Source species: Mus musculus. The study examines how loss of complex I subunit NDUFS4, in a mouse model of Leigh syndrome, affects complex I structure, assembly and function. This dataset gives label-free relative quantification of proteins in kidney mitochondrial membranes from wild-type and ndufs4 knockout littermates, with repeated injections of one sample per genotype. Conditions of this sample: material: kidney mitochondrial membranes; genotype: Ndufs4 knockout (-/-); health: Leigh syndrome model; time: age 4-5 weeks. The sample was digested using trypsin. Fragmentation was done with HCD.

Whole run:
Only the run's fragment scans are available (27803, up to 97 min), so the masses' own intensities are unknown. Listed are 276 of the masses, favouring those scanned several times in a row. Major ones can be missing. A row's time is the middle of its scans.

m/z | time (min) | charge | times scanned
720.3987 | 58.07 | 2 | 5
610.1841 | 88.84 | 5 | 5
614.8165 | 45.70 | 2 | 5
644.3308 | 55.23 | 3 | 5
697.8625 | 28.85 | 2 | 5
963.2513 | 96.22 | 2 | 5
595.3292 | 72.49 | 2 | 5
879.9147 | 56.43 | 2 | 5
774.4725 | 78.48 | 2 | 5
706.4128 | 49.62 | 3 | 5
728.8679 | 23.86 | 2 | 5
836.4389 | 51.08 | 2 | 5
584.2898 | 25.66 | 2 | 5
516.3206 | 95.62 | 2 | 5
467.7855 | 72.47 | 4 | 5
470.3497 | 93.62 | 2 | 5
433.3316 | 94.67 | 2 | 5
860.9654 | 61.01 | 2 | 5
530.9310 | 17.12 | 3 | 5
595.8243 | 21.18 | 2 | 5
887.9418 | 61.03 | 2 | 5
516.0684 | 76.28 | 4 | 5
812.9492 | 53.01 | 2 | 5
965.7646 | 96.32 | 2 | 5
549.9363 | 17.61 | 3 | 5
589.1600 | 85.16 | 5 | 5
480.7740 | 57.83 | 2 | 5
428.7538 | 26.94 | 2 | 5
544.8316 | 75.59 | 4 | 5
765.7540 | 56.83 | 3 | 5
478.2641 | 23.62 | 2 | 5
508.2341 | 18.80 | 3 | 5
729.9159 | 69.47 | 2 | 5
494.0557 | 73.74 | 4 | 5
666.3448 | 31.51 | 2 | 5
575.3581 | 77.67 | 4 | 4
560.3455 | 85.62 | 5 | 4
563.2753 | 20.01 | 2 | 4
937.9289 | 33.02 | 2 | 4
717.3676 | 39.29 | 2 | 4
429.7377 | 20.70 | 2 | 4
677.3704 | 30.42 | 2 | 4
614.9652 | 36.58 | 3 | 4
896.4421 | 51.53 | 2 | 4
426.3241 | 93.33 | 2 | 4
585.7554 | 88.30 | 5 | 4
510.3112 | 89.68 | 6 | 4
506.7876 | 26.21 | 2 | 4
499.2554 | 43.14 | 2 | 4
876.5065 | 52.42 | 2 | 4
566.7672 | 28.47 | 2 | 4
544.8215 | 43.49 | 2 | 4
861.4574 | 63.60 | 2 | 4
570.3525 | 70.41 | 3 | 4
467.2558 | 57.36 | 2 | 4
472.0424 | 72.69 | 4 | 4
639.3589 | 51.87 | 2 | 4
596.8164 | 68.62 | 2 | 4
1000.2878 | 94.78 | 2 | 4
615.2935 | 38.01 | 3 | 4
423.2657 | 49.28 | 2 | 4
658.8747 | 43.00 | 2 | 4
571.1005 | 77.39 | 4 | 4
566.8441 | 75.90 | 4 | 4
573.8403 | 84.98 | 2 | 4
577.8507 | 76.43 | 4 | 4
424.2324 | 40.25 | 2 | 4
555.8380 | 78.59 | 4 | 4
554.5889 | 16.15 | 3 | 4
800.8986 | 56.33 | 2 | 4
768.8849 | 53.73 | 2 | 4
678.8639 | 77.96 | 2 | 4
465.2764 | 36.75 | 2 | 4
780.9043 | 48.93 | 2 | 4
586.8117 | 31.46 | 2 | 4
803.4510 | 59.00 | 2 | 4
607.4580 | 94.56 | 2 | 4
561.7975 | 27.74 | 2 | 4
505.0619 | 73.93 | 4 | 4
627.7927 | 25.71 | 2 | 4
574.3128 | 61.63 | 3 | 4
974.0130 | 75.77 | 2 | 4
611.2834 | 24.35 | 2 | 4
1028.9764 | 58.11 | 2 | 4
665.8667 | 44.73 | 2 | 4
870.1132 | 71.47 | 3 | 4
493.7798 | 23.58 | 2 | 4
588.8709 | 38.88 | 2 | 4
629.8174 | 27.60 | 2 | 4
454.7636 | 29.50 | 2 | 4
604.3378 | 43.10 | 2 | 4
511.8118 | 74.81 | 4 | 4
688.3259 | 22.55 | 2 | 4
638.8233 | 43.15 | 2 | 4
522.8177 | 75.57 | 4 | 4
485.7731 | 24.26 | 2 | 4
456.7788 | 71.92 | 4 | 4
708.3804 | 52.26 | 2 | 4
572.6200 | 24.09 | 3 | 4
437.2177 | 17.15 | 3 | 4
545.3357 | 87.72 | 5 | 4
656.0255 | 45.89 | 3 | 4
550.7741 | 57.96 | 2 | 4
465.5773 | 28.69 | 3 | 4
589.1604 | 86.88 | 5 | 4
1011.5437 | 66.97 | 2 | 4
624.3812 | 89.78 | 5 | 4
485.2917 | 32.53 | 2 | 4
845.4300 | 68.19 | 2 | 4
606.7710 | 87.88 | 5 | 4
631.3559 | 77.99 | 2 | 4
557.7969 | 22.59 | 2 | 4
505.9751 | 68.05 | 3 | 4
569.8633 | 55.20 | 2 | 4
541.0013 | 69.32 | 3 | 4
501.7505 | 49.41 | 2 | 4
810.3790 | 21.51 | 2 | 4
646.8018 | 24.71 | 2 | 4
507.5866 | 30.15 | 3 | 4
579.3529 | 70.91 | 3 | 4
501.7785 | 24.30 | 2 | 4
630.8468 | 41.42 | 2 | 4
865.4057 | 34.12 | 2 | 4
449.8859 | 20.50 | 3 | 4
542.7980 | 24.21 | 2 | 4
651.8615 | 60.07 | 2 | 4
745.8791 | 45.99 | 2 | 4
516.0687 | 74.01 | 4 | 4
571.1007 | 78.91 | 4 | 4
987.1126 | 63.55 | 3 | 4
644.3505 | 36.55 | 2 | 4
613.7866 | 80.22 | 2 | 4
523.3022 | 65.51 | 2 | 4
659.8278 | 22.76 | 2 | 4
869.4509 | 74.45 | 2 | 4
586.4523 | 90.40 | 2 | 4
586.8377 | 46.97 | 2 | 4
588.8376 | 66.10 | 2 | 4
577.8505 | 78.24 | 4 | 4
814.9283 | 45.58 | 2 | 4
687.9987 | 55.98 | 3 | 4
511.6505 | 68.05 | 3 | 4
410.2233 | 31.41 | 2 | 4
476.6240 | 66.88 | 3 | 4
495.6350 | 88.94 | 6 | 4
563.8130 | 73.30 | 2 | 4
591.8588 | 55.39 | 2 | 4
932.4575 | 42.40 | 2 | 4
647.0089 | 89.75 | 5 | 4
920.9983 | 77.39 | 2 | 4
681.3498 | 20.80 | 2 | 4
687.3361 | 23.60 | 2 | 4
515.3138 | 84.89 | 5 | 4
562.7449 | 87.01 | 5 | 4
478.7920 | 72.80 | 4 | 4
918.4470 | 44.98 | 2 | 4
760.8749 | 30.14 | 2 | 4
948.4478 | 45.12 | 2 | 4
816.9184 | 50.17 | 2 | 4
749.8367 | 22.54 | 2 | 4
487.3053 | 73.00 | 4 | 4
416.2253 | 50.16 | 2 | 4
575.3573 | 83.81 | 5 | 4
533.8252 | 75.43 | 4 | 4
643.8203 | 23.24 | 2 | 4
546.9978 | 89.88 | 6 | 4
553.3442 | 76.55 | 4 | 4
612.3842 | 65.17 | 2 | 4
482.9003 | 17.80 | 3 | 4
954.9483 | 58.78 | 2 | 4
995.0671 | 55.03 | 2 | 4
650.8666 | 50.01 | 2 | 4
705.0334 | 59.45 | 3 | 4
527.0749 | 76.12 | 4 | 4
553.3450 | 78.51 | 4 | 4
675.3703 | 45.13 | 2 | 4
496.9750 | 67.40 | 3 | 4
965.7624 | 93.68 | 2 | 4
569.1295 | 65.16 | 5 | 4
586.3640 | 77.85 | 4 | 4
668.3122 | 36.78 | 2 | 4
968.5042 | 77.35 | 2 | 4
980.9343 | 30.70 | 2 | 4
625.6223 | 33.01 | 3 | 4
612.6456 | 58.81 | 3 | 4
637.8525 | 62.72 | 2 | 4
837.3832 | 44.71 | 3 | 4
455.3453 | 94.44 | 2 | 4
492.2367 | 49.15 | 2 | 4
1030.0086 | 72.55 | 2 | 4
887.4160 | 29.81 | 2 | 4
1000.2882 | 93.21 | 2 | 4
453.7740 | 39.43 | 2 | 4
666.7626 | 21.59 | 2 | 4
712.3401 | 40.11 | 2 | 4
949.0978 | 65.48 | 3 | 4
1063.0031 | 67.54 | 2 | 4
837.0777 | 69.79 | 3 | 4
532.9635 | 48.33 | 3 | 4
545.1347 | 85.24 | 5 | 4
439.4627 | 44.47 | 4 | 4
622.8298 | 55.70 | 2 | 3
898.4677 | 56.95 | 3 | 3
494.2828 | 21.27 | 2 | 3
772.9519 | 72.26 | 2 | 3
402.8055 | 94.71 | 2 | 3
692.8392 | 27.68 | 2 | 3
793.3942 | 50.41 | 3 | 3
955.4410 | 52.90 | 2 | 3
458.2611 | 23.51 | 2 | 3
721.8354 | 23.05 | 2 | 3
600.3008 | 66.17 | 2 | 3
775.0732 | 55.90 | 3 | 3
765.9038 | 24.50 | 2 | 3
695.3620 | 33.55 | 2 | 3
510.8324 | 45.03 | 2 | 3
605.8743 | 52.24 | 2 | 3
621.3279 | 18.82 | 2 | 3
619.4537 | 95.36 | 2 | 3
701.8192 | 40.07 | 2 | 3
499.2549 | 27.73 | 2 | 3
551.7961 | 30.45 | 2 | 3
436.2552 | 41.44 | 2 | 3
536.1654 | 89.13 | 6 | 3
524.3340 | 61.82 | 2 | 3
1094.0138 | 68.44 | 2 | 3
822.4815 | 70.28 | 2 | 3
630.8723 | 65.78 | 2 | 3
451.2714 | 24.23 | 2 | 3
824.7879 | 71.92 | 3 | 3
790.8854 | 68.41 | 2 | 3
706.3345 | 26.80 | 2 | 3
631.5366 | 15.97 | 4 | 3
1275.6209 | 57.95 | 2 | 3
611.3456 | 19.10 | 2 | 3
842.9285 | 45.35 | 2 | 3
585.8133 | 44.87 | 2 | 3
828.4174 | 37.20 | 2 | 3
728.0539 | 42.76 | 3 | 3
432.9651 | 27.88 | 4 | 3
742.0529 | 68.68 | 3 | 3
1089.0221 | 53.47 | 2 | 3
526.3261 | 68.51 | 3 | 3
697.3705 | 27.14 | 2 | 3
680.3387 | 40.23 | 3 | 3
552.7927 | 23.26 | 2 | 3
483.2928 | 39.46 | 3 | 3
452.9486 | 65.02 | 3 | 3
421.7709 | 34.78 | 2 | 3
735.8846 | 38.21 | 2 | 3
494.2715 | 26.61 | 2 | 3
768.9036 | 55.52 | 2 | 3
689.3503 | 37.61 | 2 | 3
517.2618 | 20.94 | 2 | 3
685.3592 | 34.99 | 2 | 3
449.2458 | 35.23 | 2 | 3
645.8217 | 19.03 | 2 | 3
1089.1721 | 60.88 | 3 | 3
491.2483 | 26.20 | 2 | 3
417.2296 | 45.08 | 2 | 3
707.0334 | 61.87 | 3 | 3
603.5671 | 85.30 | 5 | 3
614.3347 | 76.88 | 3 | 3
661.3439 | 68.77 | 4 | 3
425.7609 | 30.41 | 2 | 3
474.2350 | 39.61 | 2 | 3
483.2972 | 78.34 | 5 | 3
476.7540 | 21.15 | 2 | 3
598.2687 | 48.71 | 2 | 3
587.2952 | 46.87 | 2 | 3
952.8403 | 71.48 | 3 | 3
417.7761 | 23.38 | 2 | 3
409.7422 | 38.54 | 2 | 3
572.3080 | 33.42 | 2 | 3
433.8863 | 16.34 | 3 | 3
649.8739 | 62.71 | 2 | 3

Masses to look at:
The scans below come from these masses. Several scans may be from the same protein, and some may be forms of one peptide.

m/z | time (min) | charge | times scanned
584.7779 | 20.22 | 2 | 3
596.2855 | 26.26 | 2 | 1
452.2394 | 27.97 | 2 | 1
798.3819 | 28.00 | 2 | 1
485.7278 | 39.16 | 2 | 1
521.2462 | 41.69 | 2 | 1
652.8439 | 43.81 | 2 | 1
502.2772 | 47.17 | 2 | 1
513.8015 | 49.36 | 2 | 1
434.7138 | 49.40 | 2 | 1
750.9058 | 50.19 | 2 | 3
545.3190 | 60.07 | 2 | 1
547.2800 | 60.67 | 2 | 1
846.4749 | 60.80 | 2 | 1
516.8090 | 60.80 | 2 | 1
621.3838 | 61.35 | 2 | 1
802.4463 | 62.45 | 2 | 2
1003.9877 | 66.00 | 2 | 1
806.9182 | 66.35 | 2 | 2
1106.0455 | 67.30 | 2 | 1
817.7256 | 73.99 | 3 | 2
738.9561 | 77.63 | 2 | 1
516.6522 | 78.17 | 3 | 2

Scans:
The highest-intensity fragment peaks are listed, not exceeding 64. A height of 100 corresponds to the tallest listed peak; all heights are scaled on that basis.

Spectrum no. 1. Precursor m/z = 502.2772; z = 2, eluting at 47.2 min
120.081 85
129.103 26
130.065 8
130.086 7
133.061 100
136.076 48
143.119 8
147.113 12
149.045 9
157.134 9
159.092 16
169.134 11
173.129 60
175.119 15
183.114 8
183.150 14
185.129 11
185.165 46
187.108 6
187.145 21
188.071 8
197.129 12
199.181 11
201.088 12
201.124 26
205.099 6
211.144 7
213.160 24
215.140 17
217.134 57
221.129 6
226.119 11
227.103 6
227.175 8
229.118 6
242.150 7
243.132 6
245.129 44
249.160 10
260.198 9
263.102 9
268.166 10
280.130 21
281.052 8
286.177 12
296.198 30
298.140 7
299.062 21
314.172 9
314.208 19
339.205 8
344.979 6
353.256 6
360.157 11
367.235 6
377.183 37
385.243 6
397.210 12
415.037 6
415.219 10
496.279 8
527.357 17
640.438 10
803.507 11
Labelled peaks:
m/z 133.061: y1
m/z 280.130: y2
m/z 377.183: y3
m/z 213.160: b2
m/z 314.208: b3
m/z 263.102: y2-NH3
m/z 360.157: y3-NH3
m/z 296.198: b3-H2O
m/z 185.165: a2
m/z 268.166: internal TIA-H2O
m/z 286.177: internal TIA
m/z 298.140: internal AEP
m/z 314.172: internal IAE
m/z 385.243: internal VTIA
m/z 415.219: internal TIAE
m/z 120.081: immonium F
First choice: IVTIAEPFN
Posterior probability: 98%
Could also be: none close
From: Glutamyl aminopeptidase (Enpep, P16406)

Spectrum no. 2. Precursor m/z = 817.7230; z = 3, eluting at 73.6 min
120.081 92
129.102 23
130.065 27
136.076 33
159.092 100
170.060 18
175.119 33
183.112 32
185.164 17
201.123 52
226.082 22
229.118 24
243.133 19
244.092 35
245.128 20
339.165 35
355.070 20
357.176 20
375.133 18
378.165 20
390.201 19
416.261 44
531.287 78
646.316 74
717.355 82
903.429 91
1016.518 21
Labelled peaks:
m/z 175.119: y1
m/z 416.261: y3
m/z 531.287: y4
m/z 646.316: y5
m/z 717.355: y6
m/z 903.429: y7
m/z 1016.518: y8
m/z 229.118: b2
m/z 357.176: b3
m/z 339.165: b3-H2O
m/z 201.123: a2
m/z 226.082: internal NE-H2O
m/z 243.133: internal IE
m/z 244.092: internal NE
m/z 375.133: internal MNE
m/z 390.201: internal EFI
m/z 120.081: immonium F
m/z 159.092: immonium W
First choice: EVQSEFIEVMNEIWAN[+0.9840]DQIR
Posterior probability: 90%
Could also be: none close
From: Trifunctional enzyme subunit alpha, mitochondrial (Hadha, Q8BMS1)

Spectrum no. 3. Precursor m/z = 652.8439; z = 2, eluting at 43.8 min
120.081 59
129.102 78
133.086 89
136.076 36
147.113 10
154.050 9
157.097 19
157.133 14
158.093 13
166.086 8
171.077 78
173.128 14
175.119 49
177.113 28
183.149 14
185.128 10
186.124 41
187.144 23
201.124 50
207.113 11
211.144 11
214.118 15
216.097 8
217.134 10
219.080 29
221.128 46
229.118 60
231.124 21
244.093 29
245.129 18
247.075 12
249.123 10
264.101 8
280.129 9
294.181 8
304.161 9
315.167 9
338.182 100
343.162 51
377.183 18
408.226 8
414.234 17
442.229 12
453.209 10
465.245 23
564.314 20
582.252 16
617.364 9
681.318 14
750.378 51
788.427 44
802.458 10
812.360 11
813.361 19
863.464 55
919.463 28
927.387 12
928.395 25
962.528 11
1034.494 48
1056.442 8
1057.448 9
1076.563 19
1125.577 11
Labelled peaks:
m/z 147.113: y1
m/z 294.181: y2
m/z 408.226: y4
m/z 465.245: y5
m/z 564.314: y6
m/z 750.378: y8
m/z 863.464: y9
m/z 962.528: y10
m/z 1076.563: y11
m/z 229.118: b2
m/z 343.162: b3
m/z 442.229: b4
m/z 129.102: y1-H2O
m/z 201.124: a2
m/z 315.167: a3
m/z 414.234: a4
m/z 214.118: internal VGG
m/z 120.081: immonium F
First choice: VENVLGEVGGGFK
Posterior probability: 99%
Could also be: none close
From: Complex I assembly factor ACAD9, mitochondrial (Acad9, Q8JZN5)

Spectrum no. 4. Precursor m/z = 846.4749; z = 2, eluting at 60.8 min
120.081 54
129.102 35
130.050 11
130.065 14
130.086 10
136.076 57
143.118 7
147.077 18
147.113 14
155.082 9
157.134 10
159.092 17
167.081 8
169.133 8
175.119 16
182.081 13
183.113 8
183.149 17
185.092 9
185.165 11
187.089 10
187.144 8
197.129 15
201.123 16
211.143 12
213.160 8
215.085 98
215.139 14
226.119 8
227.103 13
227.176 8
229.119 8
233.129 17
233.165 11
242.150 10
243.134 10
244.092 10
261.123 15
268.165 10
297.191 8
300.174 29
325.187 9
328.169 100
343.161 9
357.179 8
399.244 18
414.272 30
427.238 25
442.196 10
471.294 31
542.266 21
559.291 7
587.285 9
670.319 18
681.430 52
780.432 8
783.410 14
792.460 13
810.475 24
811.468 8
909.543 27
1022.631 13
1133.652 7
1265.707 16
Labelled peaks:
m/z 147.113: y1
m/z 414.272: y4
m/z 471.294: y5
m/z 681.430: y7
m/z 810.475: y8
m/z 909.543: y9
m/z 1022.631: y10
m/z 1265.707: y12
m/z 215.085: b2
m/z 328.169: b3
m/z 427.238: b4
m/z 542.266: b5
m/z 670.319: b6
m/z 783.410: b7
m/z 129.102: y1-H2O
m/z 130.086: y1-NH3
m/z 792.460: y8-H2O
m/z 1133.652: y11-NH3
m/z 187.089: a2
m/z 300.174: a3
m/z 399.244: a4
m/z 155.082: internal GP
m/z 183.149: internal PL-CO
m/z 185.165: internal LV-CO
m/z 201.123: internal VE-CO
m/z 211.143: internal PL
m/z 213.160: internal LV
m/z 227.103: internal EP
m/z 229.119: internal VE
m/z 242.150: internal QL
m/z 244.092: internal DQ
m/z 268.165: internal PLG
m/z 325.187: internal LGPG
m/z 343.161: internal VDQ
m/z 357.179: internal DQL
First choice: [+26.0157]-MGLVDQLVEPLGPGIK
Posterior probability: 90%
Could also be: none close
From: Trifunctional enzyme subunit alpha, mitochondrial (Hadha, Q8BMS1)

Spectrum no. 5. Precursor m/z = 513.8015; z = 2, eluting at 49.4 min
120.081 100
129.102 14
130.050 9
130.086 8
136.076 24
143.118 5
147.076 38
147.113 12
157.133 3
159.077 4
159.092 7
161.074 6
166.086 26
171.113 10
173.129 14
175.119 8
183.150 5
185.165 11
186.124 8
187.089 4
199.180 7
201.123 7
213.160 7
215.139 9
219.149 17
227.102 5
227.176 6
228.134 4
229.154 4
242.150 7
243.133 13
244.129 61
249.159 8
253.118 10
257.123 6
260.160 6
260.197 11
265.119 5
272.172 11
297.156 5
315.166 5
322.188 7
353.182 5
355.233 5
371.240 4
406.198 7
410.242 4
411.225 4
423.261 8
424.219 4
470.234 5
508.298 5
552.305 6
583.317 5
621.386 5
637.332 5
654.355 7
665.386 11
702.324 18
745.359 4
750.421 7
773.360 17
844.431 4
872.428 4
Labelled peaks:
m/z 147.076: y2
m/z 260.160: y3
m/z 470.234: b4
m/z 583.317: b5
m/z 654.355: b6
m/z 242.150: y3-H2O
m/z 355.233: y4-H2O
m/z 637.332: b6-NH3
m/z 186.124: a2
First choice: NVQQLAILGA
Posterior probability: 85%
Could also be: other (prob. 15%)
From: Trifunctional enzyme subunit alpha, mitochondrial (Hadha, Q8BMS1)

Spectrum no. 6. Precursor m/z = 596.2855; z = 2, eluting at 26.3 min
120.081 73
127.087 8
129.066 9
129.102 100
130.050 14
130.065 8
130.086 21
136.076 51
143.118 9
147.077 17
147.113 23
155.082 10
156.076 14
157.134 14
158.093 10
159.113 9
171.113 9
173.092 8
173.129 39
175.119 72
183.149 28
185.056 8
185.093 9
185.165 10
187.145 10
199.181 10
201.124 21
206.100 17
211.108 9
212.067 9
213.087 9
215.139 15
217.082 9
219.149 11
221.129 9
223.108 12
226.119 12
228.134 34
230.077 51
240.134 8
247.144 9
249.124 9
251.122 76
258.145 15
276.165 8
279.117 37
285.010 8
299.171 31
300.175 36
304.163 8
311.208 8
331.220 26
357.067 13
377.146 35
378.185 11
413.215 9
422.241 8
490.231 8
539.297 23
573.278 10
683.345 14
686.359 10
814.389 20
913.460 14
Labelled peaks:
m/z 147.113: y1
m/z 413.215: y3
m/z 683.345: y6
m/z 814.389: y7
m/z 913.460: y8
m/z 279.117: b2
m/z 378.185: b3
m/z 129.102: y1-H2O
m/z 130.086: y1-NH3
m/z 258.145: y2-H2O
m/z 251.122: a2
m/z 120.081: immonium F
First choice: MFVMGVNHEK
Posterior probability: 99%
Could also be: none close
From: Glyceraldehyde-3-phosphate dehydrogenase (Gapdh, P16858)

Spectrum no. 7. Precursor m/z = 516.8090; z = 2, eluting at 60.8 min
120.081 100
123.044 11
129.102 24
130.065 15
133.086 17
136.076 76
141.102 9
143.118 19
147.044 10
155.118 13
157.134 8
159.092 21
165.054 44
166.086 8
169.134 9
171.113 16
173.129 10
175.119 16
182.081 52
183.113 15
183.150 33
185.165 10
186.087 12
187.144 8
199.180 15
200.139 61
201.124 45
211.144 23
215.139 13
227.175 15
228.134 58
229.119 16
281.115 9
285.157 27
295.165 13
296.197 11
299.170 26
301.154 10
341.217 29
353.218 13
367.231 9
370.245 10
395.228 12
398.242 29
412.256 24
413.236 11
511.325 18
Labelled peaks:
m/z 182.081: y1
m/z 295.165: y2
m/z 171.113: b2
m/z 285.157: b3
m/z 398.242: b4
m/z 511.325: b5
m/z 143.118: a2
m/z 370.245: a4
m/z 299.170: internal ANI
m/z 341.217: internal NIL
m/z 412.256: internal ANIL
m/z 136.076: immonium Y
First choice: VANILINLY
Posterior probability: 99%
Could also be: none close
From: Complex I assembly factor ACAD9, mitochondrial (Acad9, Q8JZN5)

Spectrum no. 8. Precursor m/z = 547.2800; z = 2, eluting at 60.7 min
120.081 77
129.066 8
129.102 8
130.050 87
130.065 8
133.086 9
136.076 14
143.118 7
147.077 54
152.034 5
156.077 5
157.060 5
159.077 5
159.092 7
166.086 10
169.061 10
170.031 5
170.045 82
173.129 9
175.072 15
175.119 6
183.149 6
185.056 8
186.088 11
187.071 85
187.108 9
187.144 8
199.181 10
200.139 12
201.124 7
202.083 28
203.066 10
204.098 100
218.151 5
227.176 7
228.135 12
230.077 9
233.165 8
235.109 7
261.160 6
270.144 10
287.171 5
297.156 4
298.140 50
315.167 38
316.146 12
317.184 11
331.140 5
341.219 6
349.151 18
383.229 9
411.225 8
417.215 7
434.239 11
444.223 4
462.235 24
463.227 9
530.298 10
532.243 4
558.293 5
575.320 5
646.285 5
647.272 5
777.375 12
Labelled peaks:
m/z 147.077: y1
m/z 204.098: y2
m/z 317.184: y3
m/z 203.066: b2
m/z 316.146: b3
m/z 463.227: b4
m/z 777.375: b7
m/z 129.066: y1-H2O
m/z 130.050: y1-NH3
m/z 186.088: y2-H2O
m/z 187.071: y2-NH3
m/z 185.056: b2-H2O
m/z 298.140: b3-H2O
m/z 532.243: b5-H2O
m/z 646.285: b6-H2O
m/z 647.272: b6-NH3
m/z 175.072: a2
m/z 173.129: internal SI-CO
m/z 199.181: internal LI-CO
m/z 200.139: internal NL-CO
m/z 201.124: internal SI
m/z 202.083: internal SN
m/z 227.176: internal LI
m/z 228.135: internal NL
m/z 233.165: internal IF-CO
m/z 235.109: internal FS
m/z 261.160: internal IF
m/z 297.156: internal SNL-H2O
m/z 315.167: internal SNL
m/z 331.140: internal FSN-H2O
m/z 341.219: internal NLI
m/z 349.151: internal FSN
m/z 462.235: internal IFSN
m/z 120.081: immonium F
First choice: DSIFSNLIGQ
Posterior probability: 99%
Could also be: none close
From: Trifunctional enzyme subunit alpha, mitochondrial (Hadha, Q8BMS1)

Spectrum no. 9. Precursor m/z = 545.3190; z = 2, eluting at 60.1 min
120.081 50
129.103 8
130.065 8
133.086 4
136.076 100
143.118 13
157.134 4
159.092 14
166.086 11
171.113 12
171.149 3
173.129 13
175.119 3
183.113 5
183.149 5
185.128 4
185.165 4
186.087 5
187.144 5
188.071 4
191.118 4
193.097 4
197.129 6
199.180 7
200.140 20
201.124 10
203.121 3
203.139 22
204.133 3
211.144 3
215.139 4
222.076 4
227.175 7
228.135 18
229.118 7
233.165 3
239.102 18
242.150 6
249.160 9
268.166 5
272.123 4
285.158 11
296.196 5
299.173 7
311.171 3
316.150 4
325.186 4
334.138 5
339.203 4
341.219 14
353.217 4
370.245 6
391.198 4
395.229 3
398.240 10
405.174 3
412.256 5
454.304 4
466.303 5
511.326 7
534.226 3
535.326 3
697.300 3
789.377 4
Relative to scan 7, the neutral mass is about 57.02 Da heavier. The peaks in common include scan 7's b2, b3, b4 and b5. Moved by the same mass: that scan's y1 to 239.102 (y2 here).
Labelled peaks:
m/z 239.102: y2
m/z 171.113: b2
m/z 285.158: b3
m/z 398.240: b4
m/z 511.326: b5
m/z 143.118: a2
m/z 370.245: a4
m/z 299.173: internal ANI
m/z 341.219: internal NIL
m/z 391.198: internal NLY
m/z 412.256: internal ANIL
m/z 454.304: internal NILI
m/z 136.076: immonium Y
First choice: VANILINLYG
Posterior probability: 60%
Could also be: other (prob. 40%)
From: Complex I assembly factor ACAD9, mitochondrial (Acad9, Q8JZN5), if the peptide is right

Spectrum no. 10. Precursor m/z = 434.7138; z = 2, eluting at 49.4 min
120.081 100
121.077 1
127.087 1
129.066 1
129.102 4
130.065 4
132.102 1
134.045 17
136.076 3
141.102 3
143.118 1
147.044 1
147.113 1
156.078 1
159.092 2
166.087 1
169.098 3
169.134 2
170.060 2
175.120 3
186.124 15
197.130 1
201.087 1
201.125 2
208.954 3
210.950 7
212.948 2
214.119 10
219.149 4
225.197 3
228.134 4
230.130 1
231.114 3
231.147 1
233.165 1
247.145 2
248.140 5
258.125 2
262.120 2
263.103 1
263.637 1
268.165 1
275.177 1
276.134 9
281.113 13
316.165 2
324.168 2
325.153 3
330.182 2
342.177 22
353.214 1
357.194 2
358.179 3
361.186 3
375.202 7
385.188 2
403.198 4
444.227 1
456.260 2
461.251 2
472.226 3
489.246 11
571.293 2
Labelled peaks:
m/z 134.045: y1
m/z 281.113: y2
m/z 214.119: b2
m/z 342.177: b3
m/z 489.246: b4
m/z 263.103: y2-H2O
m/z 324.168: b3-H2O
m/z 325.153: b3-NH3
m/z 571.293: b5-NH3
m/z 186.124: a2
m/z 461.251: a4
m/z 219.149: internal FV-CO
m/z 228.134: internal VQ
m/z 247.145: internal FV
m/z 248.140: internal QF-CO
m/z 276.134: internal QF
m/z 375.202: internal VQF
m/z 120.081: immonium F
First choice: NVQFVFD
Posterior probability: 90%
Could also be: none close
From: Guanine nucleotide-binding protein G(i) subunit alpha-3 (Gnai3, Q9DC51) (or a close relative)

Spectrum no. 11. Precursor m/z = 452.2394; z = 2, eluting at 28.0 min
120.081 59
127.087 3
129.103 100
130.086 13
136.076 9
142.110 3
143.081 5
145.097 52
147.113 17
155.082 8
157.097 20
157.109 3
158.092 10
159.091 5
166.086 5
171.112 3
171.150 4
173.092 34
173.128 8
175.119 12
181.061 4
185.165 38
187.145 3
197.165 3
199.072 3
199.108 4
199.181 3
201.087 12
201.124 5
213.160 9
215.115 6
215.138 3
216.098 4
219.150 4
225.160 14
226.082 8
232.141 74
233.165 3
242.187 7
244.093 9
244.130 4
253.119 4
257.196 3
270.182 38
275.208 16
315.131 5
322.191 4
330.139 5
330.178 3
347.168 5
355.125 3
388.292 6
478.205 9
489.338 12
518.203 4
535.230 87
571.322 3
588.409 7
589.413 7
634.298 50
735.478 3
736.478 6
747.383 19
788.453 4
Labelled peaks:
m/z 175.119: y1
m/z 232.141: y2
m/z 347.168: y3
m/z 478.205: y4
m/z 535.230: y5
m/z 634.298: y6
m/z 747.383: y7
m/z 157.097: b2
m/z 270.182: b3
m/z 157.109: y1-H2O
m/z 158.092: y1-NH3
m/z 215.115: y2-NH3
m/z 330.139: y3-NH3
m/z 518.203: y5-NH3
m/z 129.103: a2
m/z 242.187: a3
m/z 185.165: internal VL-CO
m/z 213.160: internal VL
First choice: GVLVGMDGR
Posterior probability: 99%
Could also be: none close
From: PDZK1-interacting protein 1 (Pdzk1ip1, Q9CQH0)

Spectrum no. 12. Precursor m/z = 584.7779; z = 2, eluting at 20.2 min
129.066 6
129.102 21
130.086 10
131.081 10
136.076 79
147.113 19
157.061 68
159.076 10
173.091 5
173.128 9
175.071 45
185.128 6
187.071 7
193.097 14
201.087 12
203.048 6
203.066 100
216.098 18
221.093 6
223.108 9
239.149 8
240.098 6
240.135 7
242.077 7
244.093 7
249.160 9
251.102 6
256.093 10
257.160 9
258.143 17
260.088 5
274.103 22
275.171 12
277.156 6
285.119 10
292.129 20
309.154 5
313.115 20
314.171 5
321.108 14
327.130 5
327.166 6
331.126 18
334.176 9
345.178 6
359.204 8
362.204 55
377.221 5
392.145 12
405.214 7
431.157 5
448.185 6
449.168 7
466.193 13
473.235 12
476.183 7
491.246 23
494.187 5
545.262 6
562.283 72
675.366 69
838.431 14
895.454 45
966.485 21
Labelled peaks:
m/z 147.113: y1
m/z 275.171: y2
m/z 362.204: y3
m/z 491.246: y4
m/z 562.283: y5
m/z 675.366: y6
m/z 838.431: y7
m/z 895.454: y8
m/z 966.485: y9
m/z 203.066: b2
m/z 274.103: b3
m/z 331.126: b4
m/z 494.187: b5
m/z 129.102: y1-H2O
m/z 130.086: y1-NH3
m/z 257.160: y2-H2O
m/z 258.143: y2-NH3
m/z 345.178: y3-NH3
m/z 473.235: y4-H2O
m/z 545.262: y5-NH3
m/z 256.093: b3-H2O
m/z 313.115: b4-H2O
m/z 175.071: a2
m/z 466.193: a5
m/z 129.066: internal AG
m/z 159.076: internal DA-CO
m/z 173.091: internal AE-CO
m/z 185.128: internal LA
m/z 187.071: internal DA
m/z 193.097: internal GY-CO
m/z 201.087: internal AE
m/z 216.098: internal SQ
m/z 221.093: internal GY
m/z 244.093: internal DAG
m/z 249.160: internal YL-CO
m/z 277.156: internal YL
m/z 292.129: internal AGY
m/z 314.171: internal LAE
m/z 334.176: internal GYL
m/z 405.214: internal AGYL
m/z 136.076: immonium Y
First choice: SDAGYLAESQK
Posterior probability: 99%
Could also be: none close
From: Trifunctional enzyme subunit alpha, mitochondrial (Hadha, Q8BMS1)

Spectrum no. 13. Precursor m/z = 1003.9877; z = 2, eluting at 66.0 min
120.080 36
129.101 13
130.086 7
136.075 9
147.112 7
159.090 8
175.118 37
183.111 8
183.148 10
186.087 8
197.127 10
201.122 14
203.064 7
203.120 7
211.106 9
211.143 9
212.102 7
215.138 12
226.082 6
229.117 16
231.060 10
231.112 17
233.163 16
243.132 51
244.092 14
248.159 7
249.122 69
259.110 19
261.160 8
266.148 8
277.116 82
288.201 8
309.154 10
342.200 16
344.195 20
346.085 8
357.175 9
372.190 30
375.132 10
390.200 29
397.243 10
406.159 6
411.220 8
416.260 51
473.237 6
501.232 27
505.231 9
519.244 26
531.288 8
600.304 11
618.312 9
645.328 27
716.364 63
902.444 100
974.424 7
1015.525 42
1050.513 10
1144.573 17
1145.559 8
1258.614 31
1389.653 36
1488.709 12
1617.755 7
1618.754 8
Compared with scan 2, this peptide measures about 444.19 Da lighter. Shared peaks include scan 2's y1, y3 and y4.
Labelled peaks:
m/z 175.118: y1
m/z 288.201: y2
m/z 416.260: y3
m/z 531.288: y4
m/z 645.328: y5
m/z 716.364: y6
m/z 902.444: y7
m/z 1015.525: y8
m/z 1144.573: y9
m/z 1258.614: y10
m/z 1389.653: y11
m/z 1488.709: y12
m/z 1617.755: y13
m/z 277.116: b2
m/z 390.200: b3
m/z 519.244: b4
m/z 618.312: b5
m/z 259.110: b2-H2O
m/z 372.190: b3-H2O
m/z 501.232: b4-H2O
m/z 600.304: b5-H2O
m/z 974.424: b8-H2O
m/z 249.122: a2
m/z 186.087: internal AN
m/z 201.122: internal EV-CO
m/z 211.106: internal EV-H2O
m/z 215.138: internal IE-CO
m/z 226.082: internal NE-H2O
m/z 229.117: internal EV
m/z 233.163: internal FI-CO
m/z 243.132: internal IE
m/z 244.092: internal NE
m/z 261.160: internal FI
m/z 342.200: internal IEV
m/z 357.175: internal NEI
m/z 375.132: internal MNE
m/z 120.080: immonium F
m/z 159.090: immonium W
m/z 1618.754: y13 13C
First choice: EFIEVMNEIWANDQIR
Posterior probability: 99%
Could also be: none close
From: Trifunctional enzyme subunit alpha, mitochondrial (Hadha, Q8BMS1)

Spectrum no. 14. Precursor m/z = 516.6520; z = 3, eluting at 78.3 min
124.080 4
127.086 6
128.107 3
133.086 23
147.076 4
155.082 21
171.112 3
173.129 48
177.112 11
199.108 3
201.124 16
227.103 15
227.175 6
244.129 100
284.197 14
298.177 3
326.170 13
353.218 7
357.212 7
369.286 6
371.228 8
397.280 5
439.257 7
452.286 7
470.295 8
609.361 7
Labelled peaks:
m/z 147.076: y2
m/z 244.129: y3
m/z 357.212: y4
m/z 201.124: b2
m/z 371.228: b4
m/z 470.295: b5
m/z 353.218: b4-H2O
m/z 452.286: b5-H2O
m/z 173.129: a2
m/z 127.086: internal PG-CO
m/z 155.082: internal PG
m/z 171.112: internal LG
m/z 199.108: internal PE-CO
m/z 227.103: internal PE
m/z 227.175: internal LL
m/z 284.197: internal LLG
m/z 326.170: internal VPE
m/z 397.280: internal LLGI
m/z 439.257: internal PEVL
m/z 609.361: internal PEVLLG
First choice: TVLGVPEVLLGILPGA
Posterior probability: 90%
Could also be: none close
From: Trifunctional enzyme subunit alpha, mitochondrial (Hadha, Q8BMS1)

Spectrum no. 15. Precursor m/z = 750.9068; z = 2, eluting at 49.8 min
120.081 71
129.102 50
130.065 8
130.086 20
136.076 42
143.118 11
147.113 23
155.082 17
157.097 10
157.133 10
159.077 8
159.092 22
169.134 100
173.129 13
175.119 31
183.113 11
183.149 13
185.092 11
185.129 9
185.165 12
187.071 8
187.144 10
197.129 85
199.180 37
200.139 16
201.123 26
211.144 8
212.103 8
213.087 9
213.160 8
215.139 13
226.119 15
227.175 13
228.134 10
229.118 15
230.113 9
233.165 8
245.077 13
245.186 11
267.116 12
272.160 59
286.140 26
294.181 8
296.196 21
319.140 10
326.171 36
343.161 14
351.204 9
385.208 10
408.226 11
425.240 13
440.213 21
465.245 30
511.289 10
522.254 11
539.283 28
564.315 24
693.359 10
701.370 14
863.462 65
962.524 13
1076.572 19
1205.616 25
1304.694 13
Compared with scan 3, this peptide measures about 196.13 Da heavier. The peaks in common include scan 3's y1, y2, y4, y5, y6, y9, y10 and y11. Shifted by that mass: that scan's b2 to 425.240 (b4 here), b3 to 539.283 (b5 here).
Labelled peaks:
m/z 147.113: y1
m/z 294.181: y2
m/z 351.204: y3
m/z 408.226: y4
m/z 465.245: y5
m/z 564.315: y6
m/z 693.359: y7
m/z 863.462: y9
m/z 962.524: y10
m/z 1076.572: y11
m/z 1205.616: y12
m/z 1304.694: y13
m/z 701.370: y14 2+
m/z 197.129: b2
m/z 296.196: b3
m/z 425.240: b4
m/z 539.283: b5
m/z 129.102: y1-H2O
m/z 130.086: y1-NH3
m/z 522.254: b5-NH3
m/z 169.134: a2
m/z 511.289: a5
m/z 157.097: internal VG
m/z 159.077: internal GE-CO
m/z 185.165: internal VL-CO
m/z 187.071: internal GE
m/z 201.123: internal VE-CO
m/z 213.160: internal VL
m/z 229.118: internal VE
m/z 286.140: internal GEV
m/z 319.140: internal GGGF
m/z 326.171: internal PVE
m/z 343.161: internal VEN
m/z 440.213: internal PVEN
m/z 120.081: immonium F
First choice: VPVENVLGEVGGGFK
Posterior probability: 99%
Could also be: none close
From: Complex I assembly factor ACAD9, mitochondrial (Acad9, Q8JZN5)

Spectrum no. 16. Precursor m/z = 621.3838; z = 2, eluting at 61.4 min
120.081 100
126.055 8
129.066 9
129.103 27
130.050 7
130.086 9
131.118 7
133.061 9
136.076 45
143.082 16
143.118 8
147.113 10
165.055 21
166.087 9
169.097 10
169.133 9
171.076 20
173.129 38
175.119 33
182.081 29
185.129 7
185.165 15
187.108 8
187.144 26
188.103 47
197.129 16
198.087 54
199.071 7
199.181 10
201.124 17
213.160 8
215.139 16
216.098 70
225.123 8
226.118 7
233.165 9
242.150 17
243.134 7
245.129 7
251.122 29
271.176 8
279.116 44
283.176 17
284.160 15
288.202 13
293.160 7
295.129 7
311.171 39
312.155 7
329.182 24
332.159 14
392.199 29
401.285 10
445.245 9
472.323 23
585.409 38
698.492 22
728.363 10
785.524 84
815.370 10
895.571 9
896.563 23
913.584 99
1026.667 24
Labelled peaks:
m/z 175.119: y1
m/z 288.202: y2
m/z 401.285: y3
m/z 472.323: y4
m/z 585.409: y5
m/z 698.492: y6
m/z 785.524: y7
m/z 913.584: y8
m/z 1026.667: y9
m/z 216.098: b2
m/z 329.182: b3
m/z 271.176: y2-NH3
m/z 895.571: y8-H2O
m/z 896.563: y8-NH3
m/z 198.087: b2-H2O
m/z 199.071: b2-NH3
m/z 311.171: b3-H2O
m/z 312.155: b3-NH3
m/z 188.103: a2
m/z 173.129: internal SI-CO
m/z 185.129: internal IA
m/z 187.144: internal TI-CO
m/z 197.129: internal TI-H2O
m/z 201.124: internal SI
m/z 215.139: internal TI
m/z 242.150: internal IQ
First choice: NTIQSIIAIIR
Posterior probability: 99%
Could also be: none close
From: Guanine nucleotide-binding protein G(i) subunit alpha-3 (Gnai3, Q9DC51) (or a close relative)

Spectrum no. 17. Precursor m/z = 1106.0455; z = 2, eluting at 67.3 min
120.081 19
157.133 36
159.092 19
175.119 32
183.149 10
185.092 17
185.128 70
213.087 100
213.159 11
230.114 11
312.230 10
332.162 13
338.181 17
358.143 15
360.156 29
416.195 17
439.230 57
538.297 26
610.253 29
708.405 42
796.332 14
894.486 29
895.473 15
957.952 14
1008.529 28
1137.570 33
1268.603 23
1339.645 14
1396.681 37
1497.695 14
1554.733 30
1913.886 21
Labelled peaks:
m/z 175.119: y1
m/z 338.181: y2
m/z 439.230: y3
m/z 538.297: y4
m/z 708.405: y6
m/z 894.486: y7
m/z 1008.529: y8
m/z 1137.570: y9
m/z 1268.603: y10
m/z 1339.645: y11
m/z 1396.681: y12
m/z 1497.695: y13
m/z 1554.733: y14
m/z 1913.886: y17
m/z 185.128: b2
m/z 157.133: a2
m/z 185.092: internal PD-CO
m/z 213.087: internal PD
m/z 213.159: internal LV
m/z 230.114: internal TGA
m/z 360.156: internal PDF
m/z 120.081: immonium F
m/z 159.092: immonium W
First choice: IAIPDFGTGAMENWGLVTYR
Posterior probability: 99%
Could also be: none close
From: Glutamyl aminopeptidase (Enpep, P16406)

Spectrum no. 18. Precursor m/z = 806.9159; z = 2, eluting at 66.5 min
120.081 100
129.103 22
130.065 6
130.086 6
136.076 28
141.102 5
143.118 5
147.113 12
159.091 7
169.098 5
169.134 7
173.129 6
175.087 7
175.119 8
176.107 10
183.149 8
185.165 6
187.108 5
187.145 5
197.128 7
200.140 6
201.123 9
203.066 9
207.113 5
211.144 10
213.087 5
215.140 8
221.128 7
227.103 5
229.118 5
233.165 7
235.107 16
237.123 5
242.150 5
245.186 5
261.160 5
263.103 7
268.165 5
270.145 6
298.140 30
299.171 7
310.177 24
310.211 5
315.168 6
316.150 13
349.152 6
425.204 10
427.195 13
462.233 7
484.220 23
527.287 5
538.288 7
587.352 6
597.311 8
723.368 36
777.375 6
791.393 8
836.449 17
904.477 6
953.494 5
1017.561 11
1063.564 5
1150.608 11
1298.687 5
Compared with scan 8, the neutral mass is about 519.27 Da heavier. The peaks in common include that scan's b2, b3 and b7. Shifted by that mass: that scan's y2 to 723.368 (y6 here), y3 to 836.449 (y7 here).
Labelled peaks:
m/z 147.113: y1
m/z 310.177: y2
m/z 425.204: y3
m/z 538.288: y4
m/z 723.368: y6
m/z 836.449: y7
m/z 1150.608: y10
m/z 203.066: b2
m/z 316.150: b3
m/z 777.375: b7
m/z 129.103: y1-H2O
m/z 130.086: y1-NH3
m/z 298.140: b3-H2O
m/z 173.129: internal SI-CO
m/z 201.123: internal SI
m/z 207.113: internal FS-CO
m/z 229.118: internal LD
m/z 233.165: internal IF-CO
m/z 235.107: internal FS
m/z 242.150: internal QL
m/z 261.160: internal IF
m/z 299.171: internal IGQ
m/z 315.168: internal SNL
m/z 349.152: internal FSN
m/z 462.233: internal IFSN
m/z 120.081: immonium F
m/z 136.076: immonium Y
First choice: DSIFSNLIGQLDYK
Posterior probability: 99%
Could also be: none close
From: Trifunctional enzyme subunit alpha, mitochondrial (Hadha, Q8BMS1)

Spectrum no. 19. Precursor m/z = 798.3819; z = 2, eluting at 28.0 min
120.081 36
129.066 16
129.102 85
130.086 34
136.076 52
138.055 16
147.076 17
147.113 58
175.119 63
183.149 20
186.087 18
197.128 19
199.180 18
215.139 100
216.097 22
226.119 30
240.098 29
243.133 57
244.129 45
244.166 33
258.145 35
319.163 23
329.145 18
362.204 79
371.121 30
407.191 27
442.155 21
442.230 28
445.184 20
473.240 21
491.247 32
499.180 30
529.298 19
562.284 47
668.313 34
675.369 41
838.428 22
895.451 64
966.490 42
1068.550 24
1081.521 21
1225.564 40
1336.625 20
Relative to scan 12, this peptide measures about 427.21 Da heavier. Recurring here: scan 12's y1, y3, y4, y5, y6, y7, y8 and y9.
Labelled peaks:
m/z 147.113: y1
m/z 362.204: y3
m/z 491.247: y4
m/z 562.284: y5
m/z 675.369: y6
m/z 838.428: y7
m/z 895.451: y8
m/z 966.490: y9
m/z 1081.521: y10
m/z 1225.564: y12
m/z 243.133: b2
m/z 129.102: y1-H2O
m/z 130.086: y1-NH3
m/z 258.145: y2-NH3
m/z 473.240: y4-H2O
m/z 668.313: y13-H2O 2+
m/z 215.139: a2
m/z 129.066: internal AG
m/z 186.087: internal QG
m/z 216.097: internal SQ
m/z 136.076: immonium Y
First choice: LEQGSDAGYLAESQK
Posterior probability: 99%
Could also be: none close
From: Trifunctional enzyme subunit alpha, mitochondrial (Hadha, Q8BMS1)

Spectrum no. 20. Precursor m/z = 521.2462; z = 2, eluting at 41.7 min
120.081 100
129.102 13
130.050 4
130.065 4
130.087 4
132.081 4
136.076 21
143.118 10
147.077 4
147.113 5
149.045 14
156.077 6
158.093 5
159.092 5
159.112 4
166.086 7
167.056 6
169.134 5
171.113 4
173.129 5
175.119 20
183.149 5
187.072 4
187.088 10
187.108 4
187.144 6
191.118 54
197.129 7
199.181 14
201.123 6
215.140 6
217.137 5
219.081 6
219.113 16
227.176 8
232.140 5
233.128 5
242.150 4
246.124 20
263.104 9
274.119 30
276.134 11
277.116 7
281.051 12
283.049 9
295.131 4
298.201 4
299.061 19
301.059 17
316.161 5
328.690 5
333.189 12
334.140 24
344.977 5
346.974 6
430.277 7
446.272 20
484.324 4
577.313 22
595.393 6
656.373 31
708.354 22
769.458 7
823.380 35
Labelled peaks:
m/z 175.119: y1
m/z 232.140: y2
m/z 333.189: y3
m/z 446.272: y4
m/z 577.313: y5
m/z 708.354: y6
m/z 823.380: y7
m/z 219.113: b2
m/z 334.140: b3
m/z 158.093: y1-NH3
m/z 316.161: y3-NH3
m/z 191.118: a2
m/z 187.144: internal LT-CO
m/z 197.129: internal LT-H2O
m/z 215.140: internal LT
m/z 263.104: internal FD
m/z 120.081: immonium F
First choice: AFDMMLTGR
Posterior probability: 99%
Could also be: none close
From: Trifunctional enzyme subunit alpha, mitochondrial (Hadha, Q8BMS1)

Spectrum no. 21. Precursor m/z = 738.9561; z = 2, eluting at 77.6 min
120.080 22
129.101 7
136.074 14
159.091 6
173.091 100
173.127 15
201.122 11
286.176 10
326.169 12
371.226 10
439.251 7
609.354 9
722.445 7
Compared with scan 14, this peptide measures about 71.04 Da lighter. Shared peaks include that scan's b2 and b4. Shifted by that mass: scan 14's y3 to 173.091 (y2 here), y4 to 286.176 (y3 here).
Labelled peaks:
m/z 173.091: y2
m/z 286.176: y3
m/z 201.122: b2
m/z 371.226: b4
m/z 173.127: a2
m/z 326.169: internal VPE
First choice: TVLGVPEVLLGILPG
Posterior probability: 85%
Could also be: other (prob. 15%)
From: Trifunctional enzyme subunit alpha, mitochondrial (Hadha, Q8BMS1)

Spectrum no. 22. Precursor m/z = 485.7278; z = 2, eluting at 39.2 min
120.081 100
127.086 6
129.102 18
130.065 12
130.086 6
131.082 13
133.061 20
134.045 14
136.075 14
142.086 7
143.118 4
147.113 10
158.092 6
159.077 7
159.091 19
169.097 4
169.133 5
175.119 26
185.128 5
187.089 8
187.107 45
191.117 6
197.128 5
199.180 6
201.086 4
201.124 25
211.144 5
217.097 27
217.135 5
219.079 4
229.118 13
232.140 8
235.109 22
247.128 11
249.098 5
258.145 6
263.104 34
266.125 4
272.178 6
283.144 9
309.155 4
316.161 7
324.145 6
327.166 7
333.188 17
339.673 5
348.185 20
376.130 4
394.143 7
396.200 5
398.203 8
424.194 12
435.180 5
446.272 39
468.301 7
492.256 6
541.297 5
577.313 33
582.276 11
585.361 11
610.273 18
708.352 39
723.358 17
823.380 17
Compared with scan 20, the neutral mass is about 71.04 Da lighter. The peaks in common include that scan's y1, y2, y3, y4, y5, y6 and y7. Moved by the same mass: that scan's b3 to 263.104 (b2 here).
Labelled peaks:
m/z 175.119: y1
m/z 232.140: y2
m/z 333.188: y3
m/z 446.272: y4
m/z 577.313: y5
m/z 708.352: y6
m/z 823.380: y7
m/z 263.104: b2
m/z 394.143: b3
m/z 158.092: y1-NH3
m/z 316.161: y3-NH3
m/z 376.130: b3-H2O
m/z 235.109: a2
m/z 131.082: internal TG-CO
m/z 159.077: internal TG
m/z 120.081: immonium F
First choice: FDMMLTGR
Posterior probability: 99%
Could also be: none close
From: Trifunctional enzyme subunit alpha, mitochondrial (Hadha, Q8BMS1)

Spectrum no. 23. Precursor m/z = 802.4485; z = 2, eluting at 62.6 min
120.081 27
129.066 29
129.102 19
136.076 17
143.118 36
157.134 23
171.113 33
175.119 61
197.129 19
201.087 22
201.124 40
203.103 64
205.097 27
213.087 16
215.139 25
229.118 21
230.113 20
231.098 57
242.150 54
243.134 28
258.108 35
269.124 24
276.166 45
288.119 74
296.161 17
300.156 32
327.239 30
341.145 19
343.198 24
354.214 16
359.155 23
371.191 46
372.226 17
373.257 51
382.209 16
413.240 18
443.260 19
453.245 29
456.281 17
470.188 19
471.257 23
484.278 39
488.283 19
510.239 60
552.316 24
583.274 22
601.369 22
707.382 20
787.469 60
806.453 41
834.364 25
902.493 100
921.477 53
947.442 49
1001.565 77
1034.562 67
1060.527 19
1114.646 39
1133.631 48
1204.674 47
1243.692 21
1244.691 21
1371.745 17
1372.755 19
Labelled peaks: no ion series assigned
First choice: no peptide assigned

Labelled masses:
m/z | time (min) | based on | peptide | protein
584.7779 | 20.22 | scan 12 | SDAGYLAESQK | Hadha
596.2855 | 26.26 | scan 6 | MFVMGVNHEK | Gapdh
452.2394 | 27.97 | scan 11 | GVLVGMDGR | Pdzk1ip1
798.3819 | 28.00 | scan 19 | LEQGSDAGYLAESQK | Hadha
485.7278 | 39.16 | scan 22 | FDMMLTGR | Hadha
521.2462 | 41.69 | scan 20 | AFDMMLTGR | Hadha
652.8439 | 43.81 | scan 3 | VENVLGEVGGGFK | Acad9
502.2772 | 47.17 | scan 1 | IVTIAEPFN | Enpep
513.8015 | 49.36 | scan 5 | NVQQLAILGA | Hadha
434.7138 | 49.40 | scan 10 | NVQFVFD | Gnai3 (or a close relative)
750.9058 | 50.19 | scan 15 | VPVENVLGEVGGGFK | Acad9
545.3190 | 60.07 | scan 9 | VANILINLYG (uncertain) | Acad9, if the peptide is right
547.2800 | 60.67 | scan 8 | DSIFSNLIGQ | Hadha
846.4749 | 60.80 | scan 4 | [+26.0157]-MGLVDQLVEPLGPGIK | Hadha
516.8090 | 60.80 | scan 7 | VANILINLY | Acad9
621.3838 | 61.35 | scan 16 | NTIQSIIAIIR | Gnai3 (or a close relative)
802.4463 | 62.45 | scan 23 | unknown | -
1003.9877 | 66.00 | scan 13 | EFIEVMNEIWANDQIR | Hadha
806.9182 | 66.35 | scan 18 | DSIFSNLIGQLDYK | Hadha
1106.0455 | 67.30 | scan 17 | IAIPDFGTGAMENWGLVTYR | Enpep
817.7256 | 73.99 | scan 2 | EVQSEFIEVMNEIWAN[+0.9840]DQIR | Hadha
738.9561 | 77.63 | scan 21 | TVLGVPEVLLGILPG | Hadha
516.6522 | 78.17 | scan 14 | TVLGVPEVLLGILPGA | Hadha

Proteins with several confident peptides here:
- Scans 1 and 17: 2 peptides of Glutamyl aminopeptidase (Enpep, P16406). These scans cover residues 341-360 and 883-891 of its 945 residues.
- Scans 2, 4, 5, 8, 12, 13, 14, 18, 19, 20, 21 and 22: 12 peptides of Trifunctional enzyme subunit alpha, mitochondrial (Hadha, Q8BMS1). These scans cover residues 67-86, 167-182, 197-205, 215-230, 312-326, 360-369 and 423-436 of its 763 residues.
- Scans 3, 7 and 15: 3 peptides of Complex I assembly factor ACAD9, mitochondrial (Acad9, Q8JZN5). These scans cover residues 284-298 and 537-545 of its 625 residues. Scan 9 may belong here too.
- Scans 10 and 16: 2 peptides of Guanine nucleotide-binding protein G(i) subunit alpha-3 (Gnai3, Q9DC51). These scans cover residues 76-86 and 331-337 of its 354 residues. Each could also come from a close relative.